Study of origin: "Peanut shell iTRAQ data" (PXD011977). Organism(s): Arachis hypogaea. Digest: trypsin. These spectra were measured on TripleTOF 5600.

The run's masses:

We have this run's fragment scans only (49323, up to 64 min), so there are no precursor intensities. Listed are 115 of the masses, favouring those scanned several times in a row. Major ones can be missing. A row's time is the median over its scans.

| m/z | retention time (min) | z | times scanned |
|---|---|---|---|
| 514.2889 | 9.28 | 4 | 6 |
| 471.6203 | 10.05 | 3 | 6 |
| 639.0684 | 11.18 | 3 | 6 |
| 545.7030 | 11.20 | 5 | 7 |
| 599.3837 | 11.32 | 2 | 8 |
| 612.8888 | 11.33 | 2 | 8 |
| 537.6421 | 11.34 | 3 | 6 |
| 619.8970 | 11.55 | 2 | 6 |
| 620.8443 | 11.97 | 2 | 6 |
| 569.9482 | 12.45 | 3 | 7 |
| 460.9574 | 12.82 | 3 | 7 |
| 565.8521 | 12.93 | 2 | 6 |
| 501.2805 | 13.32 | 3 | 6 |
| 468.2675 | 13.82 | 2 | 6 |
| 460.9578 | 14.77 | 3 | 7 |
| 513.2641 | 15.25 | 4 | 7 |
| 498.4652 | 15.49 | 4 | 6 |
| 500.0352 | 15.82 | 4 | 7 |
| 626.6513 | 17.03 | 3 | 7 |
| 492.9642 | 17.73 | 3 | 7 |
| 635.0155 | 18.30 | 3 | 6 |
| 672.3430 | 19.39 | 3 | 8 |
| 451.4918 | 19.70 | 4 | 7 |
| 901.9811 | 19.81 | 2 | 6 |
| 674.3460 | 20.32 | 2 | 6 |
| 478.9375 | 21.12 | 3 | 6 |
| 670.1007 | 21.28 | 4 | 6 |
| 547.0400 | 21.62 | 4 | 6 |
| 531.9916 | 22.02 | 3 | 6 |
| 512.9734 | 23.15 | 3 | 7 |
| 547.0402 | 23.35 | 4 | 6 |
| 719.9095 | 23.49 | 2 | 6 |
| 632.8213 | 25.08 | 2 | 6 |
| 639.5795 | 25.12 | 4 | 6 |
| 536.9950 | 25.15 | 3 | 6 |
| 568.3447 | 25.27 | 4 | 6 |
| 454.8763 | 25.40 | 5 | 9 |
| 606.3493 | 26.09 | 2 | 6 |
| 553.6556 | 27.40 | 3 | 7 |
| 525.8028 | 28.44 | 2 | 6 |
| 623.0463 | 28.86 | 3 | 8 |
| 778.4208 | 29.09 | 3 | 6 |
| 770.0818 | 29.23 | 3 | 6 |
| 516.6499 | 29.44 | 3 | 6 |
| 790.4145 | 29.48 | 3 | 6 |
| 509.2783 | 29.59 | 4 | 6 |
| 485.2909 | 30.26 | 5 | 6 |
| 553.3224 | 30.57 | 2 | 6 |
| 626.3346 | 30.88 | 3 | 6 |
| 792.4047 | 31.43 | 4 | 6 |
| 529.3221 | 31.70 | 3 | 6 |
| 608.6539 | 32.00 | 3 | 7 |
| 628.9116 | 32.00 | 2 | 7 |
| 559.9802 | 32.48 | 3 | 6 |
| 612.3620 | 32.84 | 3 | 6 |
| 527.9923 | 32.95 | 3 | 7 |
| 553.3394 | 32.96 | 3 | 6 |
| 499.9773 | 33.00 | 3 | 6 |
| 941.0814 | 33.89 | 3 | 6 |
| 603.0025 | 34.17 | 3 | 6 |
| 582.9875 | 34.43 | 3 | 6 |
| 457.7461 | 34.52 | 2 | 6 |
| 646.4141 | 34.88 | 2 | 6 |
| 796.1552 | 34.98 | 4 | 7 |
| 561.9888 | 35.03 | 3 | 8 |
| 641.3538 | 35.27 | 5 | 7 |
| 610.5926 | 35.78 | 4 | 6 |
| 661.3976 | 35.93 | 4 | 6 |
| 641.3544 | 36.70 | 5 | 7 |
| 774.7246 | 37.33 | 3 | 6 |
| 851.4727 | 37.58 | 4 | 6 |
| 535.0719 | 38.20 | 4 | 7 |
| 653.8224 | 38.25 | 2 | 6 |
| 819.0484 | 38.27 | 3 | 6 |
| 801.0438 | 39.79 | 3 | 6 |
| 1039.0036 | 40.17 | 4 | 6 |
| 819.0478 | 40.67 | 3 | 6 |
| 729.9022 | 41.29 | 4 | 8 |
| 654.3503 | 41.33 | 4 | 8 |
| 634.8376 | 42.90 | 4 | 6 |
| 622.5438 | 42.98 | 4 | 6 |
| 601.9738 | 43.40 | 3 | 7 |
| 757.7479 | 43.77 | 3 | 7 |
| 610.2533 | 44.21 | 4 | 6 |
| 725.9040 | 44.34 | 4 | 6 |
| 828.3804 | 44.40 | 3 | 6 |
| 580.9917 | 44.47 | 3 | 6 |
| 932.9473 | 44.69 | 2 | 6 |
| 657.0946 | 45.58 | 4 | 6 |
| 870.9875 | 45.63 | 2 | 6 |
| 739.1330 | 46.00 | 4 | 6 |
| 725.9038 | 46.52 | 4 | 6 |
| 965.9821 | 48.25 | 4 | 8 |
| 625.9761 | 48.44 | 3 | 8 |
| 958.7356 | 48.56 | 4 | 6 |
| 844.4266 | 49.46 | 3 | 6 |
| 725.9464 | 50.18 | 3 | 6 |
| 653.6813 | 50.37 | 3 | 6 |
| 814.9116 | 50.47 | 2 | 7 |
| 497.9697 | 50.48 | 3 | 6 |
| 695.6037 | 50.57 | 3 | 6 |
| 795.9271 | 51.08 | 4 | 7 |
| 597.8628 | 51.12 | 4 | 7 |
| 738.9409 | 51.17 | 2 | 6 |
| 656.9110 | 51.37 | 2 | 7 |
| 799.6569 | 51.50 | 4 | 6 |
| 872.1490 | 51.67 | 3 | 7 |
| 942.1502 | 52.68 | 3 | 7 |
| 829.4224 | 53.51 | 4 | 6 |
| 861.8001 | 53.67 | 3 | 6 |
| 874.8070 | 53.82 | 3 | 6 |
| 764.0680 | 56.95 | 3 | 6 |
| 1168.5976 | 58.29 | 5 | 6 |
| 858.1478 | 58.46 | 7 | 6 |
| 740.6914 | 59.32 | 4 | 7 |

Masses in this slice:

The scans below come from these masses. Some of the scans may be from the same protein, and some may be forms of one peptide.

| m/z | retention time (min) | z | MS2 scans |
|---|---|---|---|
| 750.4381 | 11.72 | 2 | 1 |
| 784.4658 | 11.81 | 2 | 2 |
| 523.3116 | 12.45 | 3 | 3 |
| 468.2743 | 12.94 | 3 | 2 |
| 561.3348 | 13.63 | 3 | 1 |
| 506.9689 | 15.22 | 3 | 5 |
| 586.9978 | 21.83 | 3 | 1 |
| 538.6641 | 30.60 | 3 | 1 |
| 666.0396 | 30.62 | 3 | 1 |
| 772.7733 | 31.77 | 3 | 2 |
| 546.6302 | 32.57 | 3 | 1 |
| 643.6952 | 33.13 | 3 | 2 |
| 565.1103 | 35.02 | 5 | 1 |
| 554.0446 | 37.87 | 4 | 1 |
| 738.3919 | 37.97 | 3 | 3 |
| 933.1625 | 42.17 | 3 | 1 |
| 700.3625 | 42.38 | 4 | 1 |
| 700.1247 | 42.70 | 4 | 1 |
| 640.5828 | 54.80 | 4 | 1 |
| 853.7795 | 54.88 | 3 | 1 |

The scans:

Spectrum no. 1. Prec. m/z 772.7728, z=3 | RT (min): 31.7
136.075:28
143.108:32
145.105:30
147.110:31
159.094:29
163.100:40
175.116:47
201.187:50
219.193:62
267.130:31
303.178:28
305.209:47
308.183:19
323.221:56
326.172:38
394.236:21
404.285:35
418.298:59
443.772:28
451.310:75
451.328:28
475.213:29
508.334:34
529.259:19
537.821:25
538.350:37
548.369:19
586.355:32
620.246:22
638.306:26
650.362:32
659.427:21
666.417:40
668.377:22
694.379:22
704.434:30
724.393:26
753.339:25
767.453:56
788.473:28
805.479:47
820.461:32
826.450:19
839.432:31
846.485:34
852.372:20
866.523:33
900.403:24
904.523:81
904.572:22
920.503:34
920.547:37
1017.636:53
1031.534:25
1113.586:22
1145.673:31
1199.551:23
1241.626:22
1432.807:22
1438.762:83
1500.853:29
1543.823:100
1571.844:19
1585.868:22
Ions assigned: {"y1+": 451.31, "y2+": 508.33, "y4+": 666.42, "y5+": 767.45, "y6+": 866.52, "b1+": 418.30, "b4+": 704.43, "b5+": 805.48, "b6+": 904.52, "b7+": 1017.64, "b9+": 1145.67, "a3+": 548.37, "intact tag": 305.21}
Peptide call: (+304.21)-LASQTVLGAASM(+15.99)VTGTGK(+304.21)
Reliability: 0.99

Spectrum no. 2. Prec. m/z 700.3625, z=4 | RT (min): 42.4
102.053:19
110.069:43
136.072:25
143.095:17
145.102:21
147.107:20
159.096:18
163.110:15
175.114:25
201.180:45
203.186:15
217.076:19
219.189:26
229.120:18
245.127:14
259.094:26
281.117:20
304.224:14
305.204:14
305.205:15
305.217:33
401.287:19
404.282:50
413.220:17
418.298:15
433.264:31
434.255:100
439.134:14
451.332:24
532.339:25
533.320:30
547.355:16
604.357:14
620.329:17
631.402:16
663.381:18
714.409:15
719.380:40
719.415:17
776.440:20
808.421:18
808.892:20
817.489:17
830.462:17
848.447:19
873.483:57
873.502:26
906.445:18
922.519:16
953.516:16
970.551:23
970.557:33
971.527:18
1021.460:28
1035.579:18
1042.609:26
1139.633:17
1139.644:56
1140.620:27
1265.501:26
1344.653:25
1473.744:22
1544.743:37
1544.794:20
Ions assigned: none
Peptide call: no reliable match

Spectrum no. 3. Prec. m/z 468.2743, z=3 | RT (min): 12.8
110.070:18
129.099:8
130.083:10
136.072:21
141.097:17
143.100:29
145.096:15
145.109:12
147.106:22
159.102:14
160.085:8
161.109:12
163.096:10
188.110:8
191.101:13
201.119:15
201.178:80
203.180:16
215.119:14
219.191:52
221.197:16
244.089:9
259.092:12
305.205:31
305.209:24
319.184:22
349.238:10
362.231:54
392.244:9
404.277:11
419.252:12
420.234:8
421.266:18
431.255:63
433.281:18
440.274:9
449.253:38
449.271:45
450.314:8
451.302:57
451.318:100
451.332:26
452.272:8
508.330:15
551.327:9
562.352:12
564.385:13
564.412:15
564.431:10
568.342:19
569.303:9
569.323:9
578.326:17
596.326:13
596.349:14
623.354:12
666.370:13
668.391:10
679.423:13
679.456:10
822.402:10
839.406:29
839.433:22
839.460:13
Ions assigned: {"y1+": 451.32, "y2+": 564.41, "y3+": 679.42, "b1+": 362.23, "b2+": 449.27, "b3+": 596.33, "b5+": 839.43, "b2-H2O+": 431.26, "b3-H2O+": 578.33, "b5-NH3+": 822.40, "a2+": 421.27, "a3+": 568.34}
Peptide call: (+304.21)-GSFQDLK(+304.21)
Reliability: 0.85

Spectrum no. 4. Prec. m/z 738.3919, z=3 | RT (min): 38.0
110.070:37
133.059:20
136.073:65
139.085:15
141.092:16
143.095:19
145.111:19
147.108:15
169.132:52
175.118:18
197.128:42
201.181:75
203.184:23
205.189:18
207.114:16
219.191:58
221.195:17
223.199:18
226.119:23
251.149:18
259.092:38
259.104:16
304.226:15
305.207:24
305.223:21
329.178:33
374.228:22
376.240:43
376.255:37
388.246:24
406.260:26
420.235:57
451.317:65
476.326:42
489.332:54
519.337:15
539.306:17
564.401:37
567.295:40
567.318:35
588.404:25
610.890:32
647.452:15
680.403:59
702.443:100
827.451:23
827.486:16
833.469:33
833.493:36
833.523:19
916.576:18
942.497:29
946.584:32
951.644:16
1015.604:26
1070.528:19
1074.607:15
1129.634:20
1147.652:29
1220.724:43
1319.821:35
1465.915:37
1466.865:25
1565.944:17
Ions assigned: {"y1+": 451.32, "y2+": 564.40, "b1+": 420.24, "b2+": 567.32, "b3+": 680.40, "b4+": 827.45, "b5+": 942.50, "b6+": 1070.53, "a2+": 539.31, "imm Y": 136.07}
Peptide call: (+304.21)-DFIFDQSEAYEIK(+304.21)
Reliability: 0.99

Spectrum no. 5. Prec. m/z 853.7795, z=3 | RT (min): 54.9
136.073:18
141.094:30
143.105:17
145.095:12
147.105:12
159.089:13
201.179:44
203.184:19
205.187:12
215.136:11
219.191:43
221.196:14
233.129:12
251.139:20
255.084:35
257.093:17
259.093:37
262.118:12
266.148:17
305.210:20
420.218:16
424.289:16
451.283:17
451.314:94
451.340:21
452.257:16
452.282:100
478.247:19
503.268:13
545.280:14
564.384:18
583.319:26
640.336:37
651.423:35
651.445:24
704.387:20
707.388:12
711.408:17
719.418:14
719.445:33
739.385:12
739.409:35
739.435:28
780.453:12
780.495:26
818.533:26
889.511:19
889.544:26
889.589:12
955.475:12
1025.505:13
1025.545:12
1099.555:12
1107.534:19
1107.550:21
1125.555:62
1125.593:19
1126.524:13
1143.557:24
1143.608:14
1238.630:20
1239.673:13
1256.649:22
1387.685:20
Ions assigned: {"y1+": 451.31, "y3+": 651.42, "y6+": 1025.55, "b1+": 452.28, "b2+": 583.32, "b3+": 640.34, "b4+": 739.41, "b6+": 955.48, "b8+": 1143.56, "b9+": 1256.65, "b10+": 1387.69, "b8-H2O+": 1125.56, "b9-H2O+": 1238.63, "a1+": 424.29, "a4+": 711.41, "intact tag": 305.21}
Peptide call: (+304.21)-FMGVDTSTIMFNMESIK(+304.21)
Reliability: 0.99

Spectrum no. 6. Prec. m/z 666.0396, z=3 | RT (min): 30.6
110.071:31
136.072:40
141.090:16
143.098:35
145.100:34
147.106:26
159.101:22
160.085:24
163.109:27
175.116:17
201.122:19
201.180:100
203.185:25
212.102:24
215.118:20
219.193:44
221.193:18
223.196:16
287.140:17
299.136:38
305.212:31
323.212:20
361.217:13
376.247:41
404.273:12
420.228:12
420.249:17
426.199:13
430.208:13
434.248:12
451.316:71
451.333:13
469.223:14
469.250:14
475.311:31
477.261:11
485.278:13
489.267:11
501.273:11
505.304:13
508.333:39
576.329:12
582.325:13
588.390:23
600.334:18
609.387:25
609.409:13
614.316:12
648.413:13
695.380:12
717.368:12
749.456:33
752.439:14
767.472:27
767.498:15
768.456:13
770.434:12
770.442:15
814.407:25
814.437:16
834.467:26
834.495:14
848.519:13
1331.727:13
Ions assigned: {"y1+": 451.32, "y2+": 508.33, "y3+": 609.39, "b5+": 501.27, "b6+": 600.33, "b8+": 770.44, "y5-H2O+": 749.46, "y6-H2O+": 848.52, "b6-H2O+": 582.33, "b8-H2O+": 752.44, "intact tag": 305.21}
Peptide call: LASQTVLGAASMVTGTGK(+304.21)
Reliability: 0.90

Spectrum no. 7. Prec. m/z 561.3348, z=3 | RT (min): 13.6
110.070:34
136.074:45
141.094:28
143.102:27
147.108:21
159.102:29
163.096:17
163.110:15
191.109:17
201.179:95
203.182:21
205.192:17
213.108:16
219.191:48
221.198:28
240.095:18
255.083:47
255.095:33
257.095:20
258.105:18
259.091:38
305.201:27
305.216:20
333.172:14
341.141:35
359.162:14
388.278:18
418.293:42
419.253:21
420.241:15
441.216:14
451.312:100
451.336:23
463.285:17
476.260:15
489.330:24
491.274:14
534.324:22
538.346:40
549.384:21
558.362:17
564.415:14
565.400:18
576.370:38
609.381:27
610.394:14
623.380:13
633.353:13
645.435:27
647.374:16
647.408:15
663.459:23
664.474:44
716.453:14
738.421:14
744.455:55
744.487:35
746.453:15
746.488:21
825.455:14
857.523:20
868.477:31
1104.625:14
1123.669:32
Ions assigned: {"y1+": 451.31, "y2+": 538.35, "y3+": 609.38, "y3++": 305.20, "y4+": 738.42, "y5+": 825.46, "b1+": 418.29, "b2+": 489.33, "b3+": 576.37, "b5+": 744.46, "b6+": 857.52, "b3-H2O+": 558.36, "a5+": 716.45}
Peptide call: (+304.21)-IASPAISEASK(+304.21)
Reliability: 0.99

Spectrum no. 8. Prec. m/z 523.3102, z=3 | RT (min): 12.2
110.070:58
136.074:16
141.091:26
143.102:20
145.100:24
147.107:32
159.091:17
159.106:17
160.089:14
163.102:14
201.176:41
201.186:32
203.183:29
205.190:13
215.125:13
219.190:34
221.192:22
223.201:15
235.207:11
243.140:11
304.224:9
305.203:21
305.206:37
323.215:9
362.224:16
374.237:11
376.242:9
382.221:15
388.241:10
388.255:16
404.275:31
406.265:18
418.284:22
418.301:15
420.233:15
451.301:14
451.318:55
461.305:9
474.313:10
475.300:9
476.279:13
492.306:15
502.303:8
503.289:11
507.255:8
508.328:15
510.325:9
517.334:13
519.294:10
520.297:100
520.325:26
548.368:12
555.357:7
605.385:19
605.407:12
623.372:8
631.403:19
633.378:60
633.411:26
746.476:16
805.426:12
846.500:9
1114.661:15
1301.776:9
Ions assigned: {"y1+": 451.32, "b1+": 406.27, "b2+": 520.30, "b3+": 633.38, "b4+": 746.48, "y4-NH3+": 805.43, "a2+": 492.31, "a3+": 605.39}
Peptide call: (+304.21)-TNILENQK(+304.21)
Reliability: 0.95

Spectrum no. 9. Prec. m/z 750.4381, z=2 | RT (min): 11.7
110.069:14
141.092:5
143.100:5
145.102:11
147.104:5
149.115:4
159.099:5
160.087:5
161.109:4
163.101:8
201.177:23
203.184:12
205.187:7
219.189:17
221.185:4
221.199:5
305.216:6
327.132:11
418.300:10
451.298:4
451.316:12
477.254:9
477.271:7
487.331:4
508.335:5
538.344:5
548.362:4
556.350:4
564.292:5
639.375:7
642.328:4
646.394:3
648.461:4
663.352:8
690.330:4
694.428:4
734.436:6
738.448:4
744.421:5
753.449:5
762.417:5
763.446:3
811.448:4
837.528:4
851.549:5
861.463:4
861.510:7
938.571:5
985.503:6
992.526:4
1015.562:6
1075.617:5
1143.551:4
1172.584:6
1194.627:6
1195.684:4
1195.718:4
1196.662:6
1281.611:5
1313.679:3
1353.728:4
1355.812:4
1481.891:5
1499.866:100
Ions assigned: {"y1+": 451.32, "y2+": 508.34, "y3+": 639.38, "y4+": 738.45, "y5+": 837.53, "b2+": 477.25, "b3+": 564.29, "b4+": 663.35, "b5+": 762.42, "b6+": 861.51, "b7+": 992.53, "b5-H2O+": 744.42, "p+": 1499.87}
Peptide call: (+304.21)-GDSVVVMGK(+304.21)
Reliability: 0.99

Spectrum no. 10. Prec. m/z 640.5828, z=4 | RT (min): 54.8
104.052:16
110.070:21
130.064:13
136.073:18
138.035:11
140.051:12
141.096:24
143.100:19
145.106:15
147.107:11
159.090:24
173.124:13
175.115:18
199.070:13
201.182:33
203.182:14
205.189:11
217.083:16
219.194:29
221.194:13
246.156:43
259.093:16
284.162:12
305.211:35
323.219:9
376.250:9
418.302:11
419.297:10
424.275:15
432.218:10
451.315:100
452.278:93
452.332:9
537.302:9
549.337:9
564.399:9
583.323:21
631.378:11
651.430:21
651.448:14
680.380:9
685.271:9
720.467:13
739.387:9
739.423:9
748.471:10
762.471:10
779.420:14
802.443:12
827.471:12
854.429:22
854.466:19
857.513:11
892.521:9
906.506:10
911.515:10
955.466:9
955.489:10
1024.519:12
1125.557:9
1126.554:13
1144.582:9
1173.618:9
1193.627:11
The same neutral mass as scan 5, in a different charge state and at about the same time. The peaks in common include scan 5's b1+, b2+, b6+, y1+ and y3+.
Ions assigned: {"y1+": 451.32, "y2+": 564.40, "y3+": 651.43, "y5+": 911.52, "b1+": 452.28, "b2+": 583.32, "b5+": 854.43, "b6+": 955.49, "y4-H2O+": 762.47, "b8-H2O+": 1125.56, "imm M": 104.05, "intact tag": 305.21}
Peptide call: (+304.21)-FMGVDTSTIMFNMESIK(+304.21)
Reliability: 0.99

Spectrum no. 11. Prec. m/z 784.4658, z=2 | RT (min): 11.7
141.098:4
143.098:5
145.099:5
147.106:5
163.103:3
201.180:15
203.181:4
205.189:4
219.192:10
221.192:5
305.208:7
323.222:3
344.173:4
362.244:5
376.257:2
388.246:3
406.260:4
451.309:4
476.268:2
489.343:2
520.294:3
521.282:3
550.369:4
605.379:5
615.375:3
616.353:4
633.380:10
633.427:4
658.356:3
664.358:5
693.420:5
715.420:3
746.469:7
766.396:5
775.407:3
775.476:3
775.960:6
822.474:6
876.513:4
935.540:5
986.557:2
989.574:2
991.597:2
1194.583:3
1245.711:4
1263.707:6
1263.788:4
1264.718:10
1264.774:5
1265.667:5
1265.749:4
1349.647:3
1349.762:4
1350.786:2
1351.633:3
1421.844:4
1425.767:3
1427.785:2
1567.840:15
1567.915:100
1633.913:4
Same neutral mass as scan 8, in a different charge state. Shared peaks include scan 8's b1+, b2+, b3+ and b4+.
Ions assigned: {"y3+": 693.42, "y4+": 822.47, "y5+": 935.54, "b1+": 406.26, "b2+": 520.29, "b3+": 633.38, "b4+": 746.47, "b6+": 989.57, "b3-H2O+": 615.38, "b3-NH3+": 616.35, "p-H2O++": 775.48, "p-NH3++": 775.96, "p+": 1567.92}
Peptide call: (+304.21)-TNILENQK(+304.21)
Reliability: 0.99

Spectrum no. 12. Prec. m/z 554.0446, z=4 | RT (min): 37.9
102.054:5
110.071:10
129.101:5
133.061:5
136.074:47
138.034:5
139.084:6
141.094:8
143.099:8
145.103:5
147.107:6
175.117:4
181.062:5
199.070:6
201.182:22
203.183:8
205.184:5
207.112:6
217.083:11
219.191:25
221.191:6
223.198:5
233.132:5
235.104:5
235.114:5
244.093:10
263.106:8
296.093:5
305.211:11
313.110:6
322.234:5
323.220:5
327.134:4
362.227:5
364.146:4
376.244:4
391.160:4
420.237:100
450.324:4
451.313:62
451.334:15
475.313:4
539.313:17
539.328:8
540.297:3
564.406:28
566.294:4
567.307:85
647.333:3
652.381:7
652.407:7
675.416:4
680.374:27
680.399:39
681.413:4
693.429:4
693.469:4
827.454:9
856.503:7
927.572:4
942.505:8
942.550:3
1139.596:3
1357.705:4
Same neutral mass as scan 4, in a different charge state and at about the same time. The peaks in common include that scan's b1+, b2+, b3+, b4+, b5+, y1+ and y2+.
Ions assigned: {"y1+": 451.31, "y2+": 564.41, "y4+": 856.50, "b1+": 420.24, "b2+": 567.31, "b3+": 680.40, "b4+": 827.45, "b5+": 942.51, "a2+": 539.31, "a3+": 652.41, "int. SE-H2O": 199.07, "int. SE": 217.08, "int. DQ": 244.09, "int. EAY": 364.15, "int. FDQ": 391.16, "imm E": 102.05, "imm Y": 136.07, "intact tag": 305.21}
Peptide call: (+304.21)-DFIFDQSEAYEIK(+304.21)
Reliability: 0.99

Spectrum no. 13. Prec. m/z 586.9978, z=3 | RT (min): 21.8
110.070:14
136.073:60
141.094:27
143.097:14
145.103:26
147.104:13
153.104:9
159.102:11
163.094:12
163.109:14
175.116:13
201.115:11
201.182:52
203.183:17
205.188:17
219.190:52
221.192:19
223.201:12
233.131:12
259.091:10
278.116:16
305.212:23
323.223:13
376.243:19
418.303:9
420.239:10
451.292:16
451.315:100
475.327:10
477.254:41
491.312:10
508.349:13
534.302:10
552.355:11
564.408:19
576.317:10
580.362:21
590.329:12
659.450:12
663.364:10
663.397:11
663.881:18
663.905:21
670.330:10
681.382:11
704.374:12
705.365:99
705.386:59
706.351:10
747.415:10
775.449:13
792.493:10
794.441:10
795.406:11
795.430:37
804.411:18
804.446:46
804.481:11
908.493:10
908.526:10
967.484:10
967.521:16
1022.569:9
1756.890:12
Ions assigned: {"y1+": 451.32, "y2+": 564.41, "y4+": 792.49, "b2+": 477.25, "b4+": 705.37, "b5+": 804.45, "b6+": 967.52, "y4-NH3+": 775.45, "y7-H2O++": 576.32, "imm Y": 136.07, "intact tag": 305.21}
Peptide call: (+304.21)-GDLDVYNNLK(+304.21)
Reliability: 0.99

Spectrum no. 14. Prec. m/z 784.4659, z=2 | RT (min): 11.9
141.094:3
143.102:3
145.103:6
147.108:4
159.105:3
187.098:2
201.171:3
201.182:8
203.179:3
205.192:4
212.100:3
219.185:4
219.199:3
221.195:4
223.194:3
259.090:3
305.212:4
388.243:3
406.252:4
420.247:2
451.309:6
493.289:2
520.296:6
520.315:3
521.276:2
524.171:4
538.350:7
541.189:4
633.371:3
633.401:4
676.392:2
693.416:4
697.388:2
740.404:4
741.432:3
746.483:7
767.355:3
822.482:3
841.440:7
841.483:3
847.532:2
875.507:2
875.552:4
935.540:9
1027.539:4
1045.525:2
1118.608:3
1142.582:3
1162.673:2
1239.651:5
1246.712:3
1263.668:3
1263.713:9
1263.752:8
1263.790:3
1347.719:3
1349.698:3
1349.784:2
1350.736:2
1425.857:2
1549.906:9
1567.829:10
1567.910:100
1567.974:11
The same precursor as scan 11 and at about the same time. Shared peaks include that scan's b1+, b2+, b3+, b4+, y3+ and y5+.
Ions assigned: {"y1+": 451.31, "y3+": 693.42, "y5+": 935.54, "y7+": 1162.67, "b1+": 406.25, "b2+": 520.30, "b3+": 633.37, "b4+": 746.48, "b5+": 875.51, "y3-NH3+": 676.39, "p+": 1567.91, "intact tag": 305.21}
Peptide call: (+304.21)-TNILENQK(+304.21)
Reliability: 0.90

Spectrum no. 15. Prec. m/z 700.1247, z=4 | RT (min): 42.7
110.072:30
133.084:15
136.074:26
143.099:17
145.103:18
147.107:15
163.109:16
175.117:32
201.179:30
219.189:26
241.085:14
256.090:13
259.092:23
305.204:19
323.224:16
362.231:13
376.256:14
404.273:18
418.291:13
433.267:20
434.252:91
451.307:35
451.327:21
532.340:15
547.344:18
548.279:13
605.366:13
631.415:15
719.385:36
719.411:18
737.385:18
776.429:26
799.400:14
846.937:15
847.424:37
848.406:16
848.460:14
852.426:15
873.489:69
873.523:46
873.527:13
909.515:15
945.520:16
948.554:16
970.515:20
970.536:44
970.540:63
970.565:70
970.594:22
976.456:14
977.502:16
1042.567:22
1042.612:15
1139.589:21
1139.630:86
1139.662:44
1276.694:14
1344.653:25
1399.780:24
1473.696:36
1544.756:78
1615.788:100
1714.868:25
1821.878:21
Ions assigned: {"y1+": 175.12, "y6+": 719.41, "y7+": 776.43, "y8+": 873.49, "y9+": 970.54, "b1+": 433.27, "b2+": 532.34, "b3+": 631.42, "b9+": 1344.65, "b10+": 1473.70, "b11+": 1544.76, "b12+": 1615.79, "b13+": 1714.87, "b12-H2O++": 799.40, "imm H": 110.07}
Peptide call: (+304.21)-QVVWMSHGDEAAVLPPGFQVVAR
Reliability: 0.99

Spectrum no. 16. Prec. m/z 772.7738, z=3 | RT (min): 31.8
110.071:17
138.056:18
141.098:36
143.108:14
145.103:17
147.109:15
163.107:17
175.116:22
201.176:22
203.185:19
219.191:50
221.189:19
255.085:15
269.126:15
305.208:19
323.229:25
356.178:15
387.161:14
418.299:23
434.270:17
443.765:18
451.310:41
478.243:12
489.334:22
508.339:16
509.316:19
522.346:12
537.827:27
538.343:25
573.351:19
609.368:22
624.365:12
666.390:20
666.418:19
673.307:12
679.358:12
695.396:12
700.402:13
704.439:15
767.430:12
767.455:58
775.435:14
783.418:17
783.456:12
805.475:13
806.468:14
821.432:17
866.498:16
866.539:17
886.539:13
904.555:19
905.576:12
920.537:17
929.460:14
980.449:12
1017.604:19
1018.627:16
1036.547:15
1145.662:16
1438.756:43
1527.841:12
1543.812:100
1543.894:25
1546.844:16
Same precursor as scan 1 and at about the same time. Shared peaks include scan 1's b1+, b5+, b9+, y1+, y2+, y4+, y5+ and y6+.
Ions assigned: {"y1+": 451.31, "y2+": 508.34, "y4+": 666.42, "y5+": 767.46, "y6+": 866.54, "b1+": 418.30, "b2+": 489.33, "b5+": 805.48, "b6+": 904.56, "b7+": 1017.60, "b9+": 1145.66, "b6-H2O+": 886.54}
Peptide call: (+304.21)-LASQTVLGAASM(+15.99)VTGTGK(+304.21)
Reliability: 0.99

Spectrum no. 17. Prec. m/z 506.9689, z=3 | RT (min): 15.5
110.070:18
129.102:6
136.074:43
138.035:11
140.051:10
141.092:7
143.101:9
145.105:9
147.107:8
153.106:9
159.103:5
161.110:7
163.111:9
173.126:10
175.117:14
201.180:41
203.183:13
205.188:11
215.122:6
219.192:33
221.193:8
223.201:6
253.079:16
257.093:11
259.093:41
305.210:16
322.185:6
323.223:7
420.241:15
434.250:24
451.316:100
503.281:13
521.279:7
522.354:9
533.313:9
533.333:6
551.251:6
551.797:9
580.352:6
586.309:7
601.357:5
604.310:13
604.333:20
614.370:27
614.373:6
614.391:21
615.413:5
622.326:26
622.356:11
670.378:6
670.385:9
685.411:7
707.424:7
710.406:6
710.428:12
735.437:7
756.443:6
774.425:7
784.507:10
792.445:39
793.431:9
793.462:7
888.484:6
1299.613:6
Ions assigned: {"y1+": 451.32, "y2+": 614.37, "b1+": 434.25, "b2+": 521.28, "b3+": 622.33, "y3-NH3+": 710.43, "b3-H2O+": 604.31, "b5-H2O+": 774.43, "imm Y": 136.07, "intact tag": 305.21}
Peptide call: (+304.21)-ESTIGIYK(+304.21)
Reliability: 0.99

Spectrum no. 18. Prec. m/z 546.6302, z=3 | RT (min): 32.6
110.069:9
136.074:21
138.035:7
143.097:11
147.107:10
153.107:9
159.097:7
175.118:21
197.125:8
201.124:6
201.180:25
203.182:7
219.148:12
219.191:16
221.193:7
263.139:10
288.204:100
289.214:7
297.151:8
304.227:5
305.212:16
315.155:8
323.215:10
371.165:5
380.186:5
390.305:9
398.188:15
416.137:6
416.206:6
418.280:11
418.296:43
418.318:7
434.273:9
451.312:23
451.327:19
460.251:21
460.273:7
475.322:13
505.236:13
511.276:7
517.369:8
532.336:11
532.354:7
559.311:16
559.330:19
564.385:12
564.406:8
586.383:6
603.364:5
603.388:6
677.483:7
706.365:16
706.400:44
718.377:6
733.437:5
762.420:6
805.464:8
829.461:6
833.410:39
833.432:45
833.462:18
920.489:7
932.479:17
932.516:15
Ions assigned: {"y1+": 175.12, "y2+": 288.20, "y4+": 460.25, "y5+": 559.31, "y6+": 706.40, "y7+": 805.46, "y8+": 920.49, "b1+": 418.30, "b2+": 475.32, "b3+": 532.34, "b4+": 603.39, "b6+": 833.43, "b7+": 932.52, "a1+": 390.31, "intact tag": 305.21}
Peptide call: (+304.21)-IGGADDVFVGDIR
Reliability: 0.99

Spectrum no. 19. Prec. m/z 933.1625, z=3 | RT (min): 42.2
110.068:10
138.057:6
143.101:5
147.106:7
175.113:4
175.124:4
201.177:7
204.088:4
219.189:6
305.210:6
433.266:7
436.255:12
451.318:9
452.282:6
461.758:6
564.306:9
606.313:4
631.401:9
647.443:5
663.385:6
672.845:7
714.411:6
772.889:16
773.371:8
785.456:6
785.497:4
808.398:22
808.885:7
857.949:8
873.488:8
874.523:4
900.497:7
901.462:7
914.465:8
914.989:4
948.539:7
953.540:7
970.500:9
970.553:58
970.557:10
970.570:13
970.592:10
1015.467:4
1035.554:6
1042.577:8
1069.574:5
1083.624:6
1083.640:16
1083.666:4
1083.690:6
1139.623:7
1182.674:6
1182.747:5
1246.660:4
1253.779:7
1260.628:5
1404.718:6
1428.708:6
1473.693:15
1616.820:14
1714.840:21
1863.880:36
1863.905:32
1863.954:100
Same neutral mass as scan 15, in a different charge state. The peaks in common include that scan's b1+, b3+, b10+, b13+, y8+ and y9+.
Ions assigned: {"y8+": 873.49, "y9+": 970.55, "y10+": 1083.62, "y11+": 1182.67, "b1+": 433.27, "b3+": 631.40, "b5+": 948.54, "b6+": 1035.55, "b9++": 672.85, "b10+": 1473.69, "b11++": 772.89, "b12++": 808.40, "b13+": 1714.84, "b14++": 914.47, "b8-H2O++": 606.31, "imm H": 110.07, "intact tag": 305.21}
Peptide call: (+304.21)-QVVWMSHGDEAAVLPPGFQVVAR
Reliability: 0.99

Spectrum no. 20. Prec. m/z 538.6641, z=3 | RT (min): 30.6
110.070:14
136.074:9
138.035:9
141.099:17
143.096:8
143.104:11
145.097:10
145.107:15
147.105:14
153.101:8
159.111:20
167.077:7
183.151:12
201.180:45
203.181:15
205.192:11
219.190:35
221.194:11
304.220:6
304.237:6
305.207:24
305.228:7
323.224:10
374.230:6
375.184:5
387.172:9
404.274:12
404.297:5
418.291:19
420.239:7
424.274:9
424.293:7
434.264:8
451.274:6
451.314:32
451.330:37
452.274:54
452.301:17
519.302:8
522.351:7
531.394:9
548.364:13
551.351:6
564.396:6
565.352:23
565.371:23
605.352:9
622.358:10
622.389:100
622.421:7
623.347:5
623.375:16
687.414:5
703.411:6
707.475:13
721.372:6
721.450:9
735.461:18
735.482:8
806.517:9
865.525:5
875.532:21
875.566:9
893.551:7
Ions assigned: {"y1+": 451.31, "y2+": 565.35, "y4+": 721.45, "b1+": 452.27, "b2+": 565.37, "b3+": 622.39, "b4+": 735.46, "b5+": 806.52, "b6+": 893.55, "y3-NH3+": 605.35, "b6-H2O+": 875.53, "a1+": 424.29, "a4+": 707.48}
Peptide call: (+304.21)-FIGLASVGNK(+304.21)
Reliability: 0.99

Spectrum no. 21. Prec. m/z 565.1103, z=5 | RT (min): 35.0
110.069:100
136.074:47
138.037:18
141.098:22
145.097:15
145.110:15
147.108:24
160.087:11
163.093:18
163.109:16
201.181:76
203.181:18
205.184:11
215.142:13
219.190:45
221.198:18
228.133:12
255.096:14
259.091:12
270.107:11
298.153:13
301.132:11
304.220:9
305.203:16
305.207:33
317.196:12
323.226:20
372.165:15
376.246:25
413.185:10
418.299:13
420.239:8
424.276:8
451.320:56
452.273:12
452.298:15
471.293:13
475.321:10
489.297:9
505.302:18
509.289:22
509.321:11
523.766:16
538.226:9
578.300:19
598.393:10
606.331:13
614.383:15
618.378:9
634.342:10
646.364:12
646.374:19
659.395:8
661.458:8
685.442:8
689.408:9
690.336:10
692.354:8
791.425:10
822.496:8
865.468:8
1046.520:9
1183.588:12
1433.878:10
Ions assigned: {"y1+": 451.32, "y2+": 614.38, "y10+++": 509.29, "b3+": 646.36, "b7+": 1046.52, "b7++": 523.77, "b8+": 1183.59, "a3+": 618.38, "int. YHA": 372.17, "imm H": 110.07, "imm Y": 136.07}
Peptide call: (+304.21)-FGHIDGDHLTLLNVYHAYK(+304.21)
Reliability: 0.90

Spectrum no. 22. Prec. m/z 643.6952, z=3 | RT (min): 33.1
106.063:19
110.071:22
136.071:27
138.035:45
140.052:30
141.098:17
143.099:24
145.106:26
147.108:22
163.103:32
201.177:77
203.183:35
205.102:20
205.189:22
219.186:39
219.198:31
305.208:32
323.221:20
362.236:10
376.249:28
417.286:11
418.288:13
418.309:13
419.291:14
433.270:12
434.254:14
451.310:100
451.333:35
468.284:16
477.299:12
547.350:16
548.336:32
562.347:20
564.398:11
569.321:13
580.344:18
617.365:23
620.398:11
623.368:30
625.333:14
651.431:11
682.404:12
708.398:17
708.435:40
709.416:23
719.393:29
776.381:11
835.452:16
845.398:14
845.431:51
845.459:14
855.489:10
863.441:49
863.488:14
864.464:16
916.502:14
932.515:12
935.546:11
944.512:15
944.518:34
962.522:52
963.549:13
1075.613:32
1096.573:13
Ions assigned: {"y1+": 451.31, "y3+": 623.37, "b1+": 468.28, "b2+": 569.32, "b3+": 682.40, "b7+": 1096.57, "y2-H2O+": 548.34, "b6-H2O+": 963.55}
Peptide call: (+304.21)-YTLIEGDPLGDK(+304.21)
Reliability: 0.40

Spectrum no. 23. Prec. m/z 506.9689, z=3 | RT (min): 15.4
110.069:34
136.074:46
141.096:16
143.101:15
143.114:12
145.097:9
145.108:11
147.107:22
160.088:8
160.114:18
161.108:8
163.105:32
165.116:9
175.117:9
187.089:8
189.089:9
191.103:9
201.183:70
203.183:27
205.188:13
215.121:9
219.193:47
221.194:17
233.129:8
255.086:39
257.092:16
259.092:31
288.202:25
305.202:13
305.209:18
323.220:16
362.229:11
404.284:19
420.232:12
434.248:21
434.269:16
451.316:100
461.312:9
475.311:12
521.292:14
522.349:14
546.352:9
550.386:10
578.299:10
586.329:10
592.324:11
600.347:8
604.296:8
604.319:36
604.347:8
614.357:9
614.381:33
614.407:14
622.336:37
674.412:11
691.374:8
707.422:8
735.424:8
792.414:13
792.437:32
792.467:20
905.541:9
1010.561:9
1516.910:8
The same precursor as scan 17 and at about the same time. Shared peaks include that scan's b1+, b2+, b3+, y1+ and y2+.
Ions assigned: {"y1+": 451.32, "y2+": 614.38, "b1+": 434.25, "b2+": 521.29, "b3+": 622.34, "b4+": 735.42, "b5+": 792.44, "b6+": 905.54, "b3-H2O+": 604.32, "a4+": 707.42, "imm Y": 136.07}
Peptide call: (+304.21)-ESTIGIYK(+304.21)
Reliability: 0.99

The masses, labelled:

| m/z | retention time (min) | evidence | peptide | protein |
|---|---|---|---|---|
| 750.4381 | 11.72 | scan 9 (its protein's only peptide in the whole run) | (+304.21)-GDSVVVMGK(+304.21) | 60S ribosomal protein L10P insertion domain-containing protein (A0A444YRE4) (rests on one peptide) |
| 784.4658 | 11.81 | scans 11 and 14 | (+304.21)-TNILENQK(+304.21) | Secoisolariciresinol dehydrogenase (A0A445BZQ3) |
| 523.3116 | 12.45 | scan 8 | (+304.21)-TNILENQK(+304.21) | Secoisolariciresinol dehydrogenase (A0A445BZQ3) |
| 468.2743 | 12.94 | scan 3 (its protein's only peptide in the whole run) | (+304.21)-GSFQDLK(+304.21) | Major facilitator superfamily (MFS) profile domain-containing protein (A0A445A9K9) (rests on one peptide) |
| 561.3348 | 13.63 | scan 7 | (+304.21)-IASPAISEASK(+304.21) | Rhodanese domain-containing protein (A0A445EJR8) |
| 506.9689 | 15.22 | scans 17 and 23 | (+304.21)-ESTIGIYK(+304.21) | Bet v I/Major latex protein domain-containing protein (A0A445ELV4) |
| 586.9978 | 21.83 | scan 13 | (+304.21)-GDLDVYNNLK(+304.21) | Secoisolariciresinol dehydrogenase (A0A445BZQ3) |
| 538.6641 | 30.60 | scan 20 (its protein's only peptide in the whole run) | (+304.21)-FIGLASVGNK(+304.21) | C3H1-type domain-containing protein (A0A445ENX2) (rests on one peptide) |
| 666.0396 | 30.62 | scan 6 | LASQTVLGAASMVTGTGK(+304.21) | Pyrroline-5-carboxylate reductase (A0A445CM34) |
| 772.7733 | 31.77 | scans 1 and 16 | (+304.21)-LASQTVLGAASM(+15.99)VTGTGK(+304.21) | Pyrroline-5-carboxylate reductase (A0A445CM34) |
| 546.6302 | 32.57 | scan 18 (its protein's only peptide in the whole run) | (+304.21)-IGGADDVFVGDIR | NAD(P)-binding domain-containing protein (A0A445EC07) (rests on one peptide) |
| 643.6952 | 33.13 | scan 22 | (+304.21)-YTLIEGDPLGDK(+304.21) (only a guess) | Bet v I/Major latex protein domain-containing protein (A0A445ELV4), if the peptide is right |
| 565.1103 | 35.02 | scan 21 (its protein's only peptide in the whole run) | (+304.21)-FGHIDGDHLTLLNVYHAYK(+304.21) | RNA helicase (A0A444YA51) (rests on one peptide) |
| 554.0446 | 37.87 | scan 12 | (+304.21)-DFIFDQSEAYEIK(+304.21) | Mesoderm development candidate 2 (A0A444ZLT5) |
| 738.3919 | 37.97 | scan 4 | (+304.21)-DFIFDQSEAYEIK(+304.21) | Mesoderm development candidate 2 (A0A444ZLT5) |
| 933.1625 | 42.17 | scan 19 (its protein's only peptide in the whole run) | (+304.21)-QVVWMSHGDEAAVLPPGFQVVAR | GMP synthase [glutamine-hydrolyzing] (A0A444ZZ58) (rests on one peptide) |
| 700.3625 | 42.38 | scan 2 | unlabelled | - |
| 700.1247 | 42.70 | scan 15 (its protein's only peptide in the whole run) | (+304.21)-QVVWMSHGDEAAVLPPGFQVVAR | GMP synthase [glutamine-hydrolyzing] (A0A444ZZ58) (rests on one peptide) |
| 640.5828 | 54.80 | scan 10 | (+304.21)-FMGVDTSTIMFNMESIK(+304.21) | Mesoderm development candidate 2 (A0A444ZLT5) |
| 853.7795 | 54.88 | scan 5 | (+304.21)-FMGVDTSTIMFNMESIK(+304.21) | Mesoderm development candidate 2 (A0A444ZLT5) |

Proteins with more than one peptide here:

- Scans 4, 5, 10 and 12: 2 peptides of Mesoderm development candidate 2 (Ahy_B04g071848, A0A444ZLT5). These scans cover residues 239-255 and 262-274 of its 318 residues.
- Scans 8, 11, 13 and 14: 2 peptides of Secoisolariciresinol dehydrogenase (Ahy_A08g040601, A0A445BZQ3). These scans cover residues 106-113 and 213-222 of its 271 residues.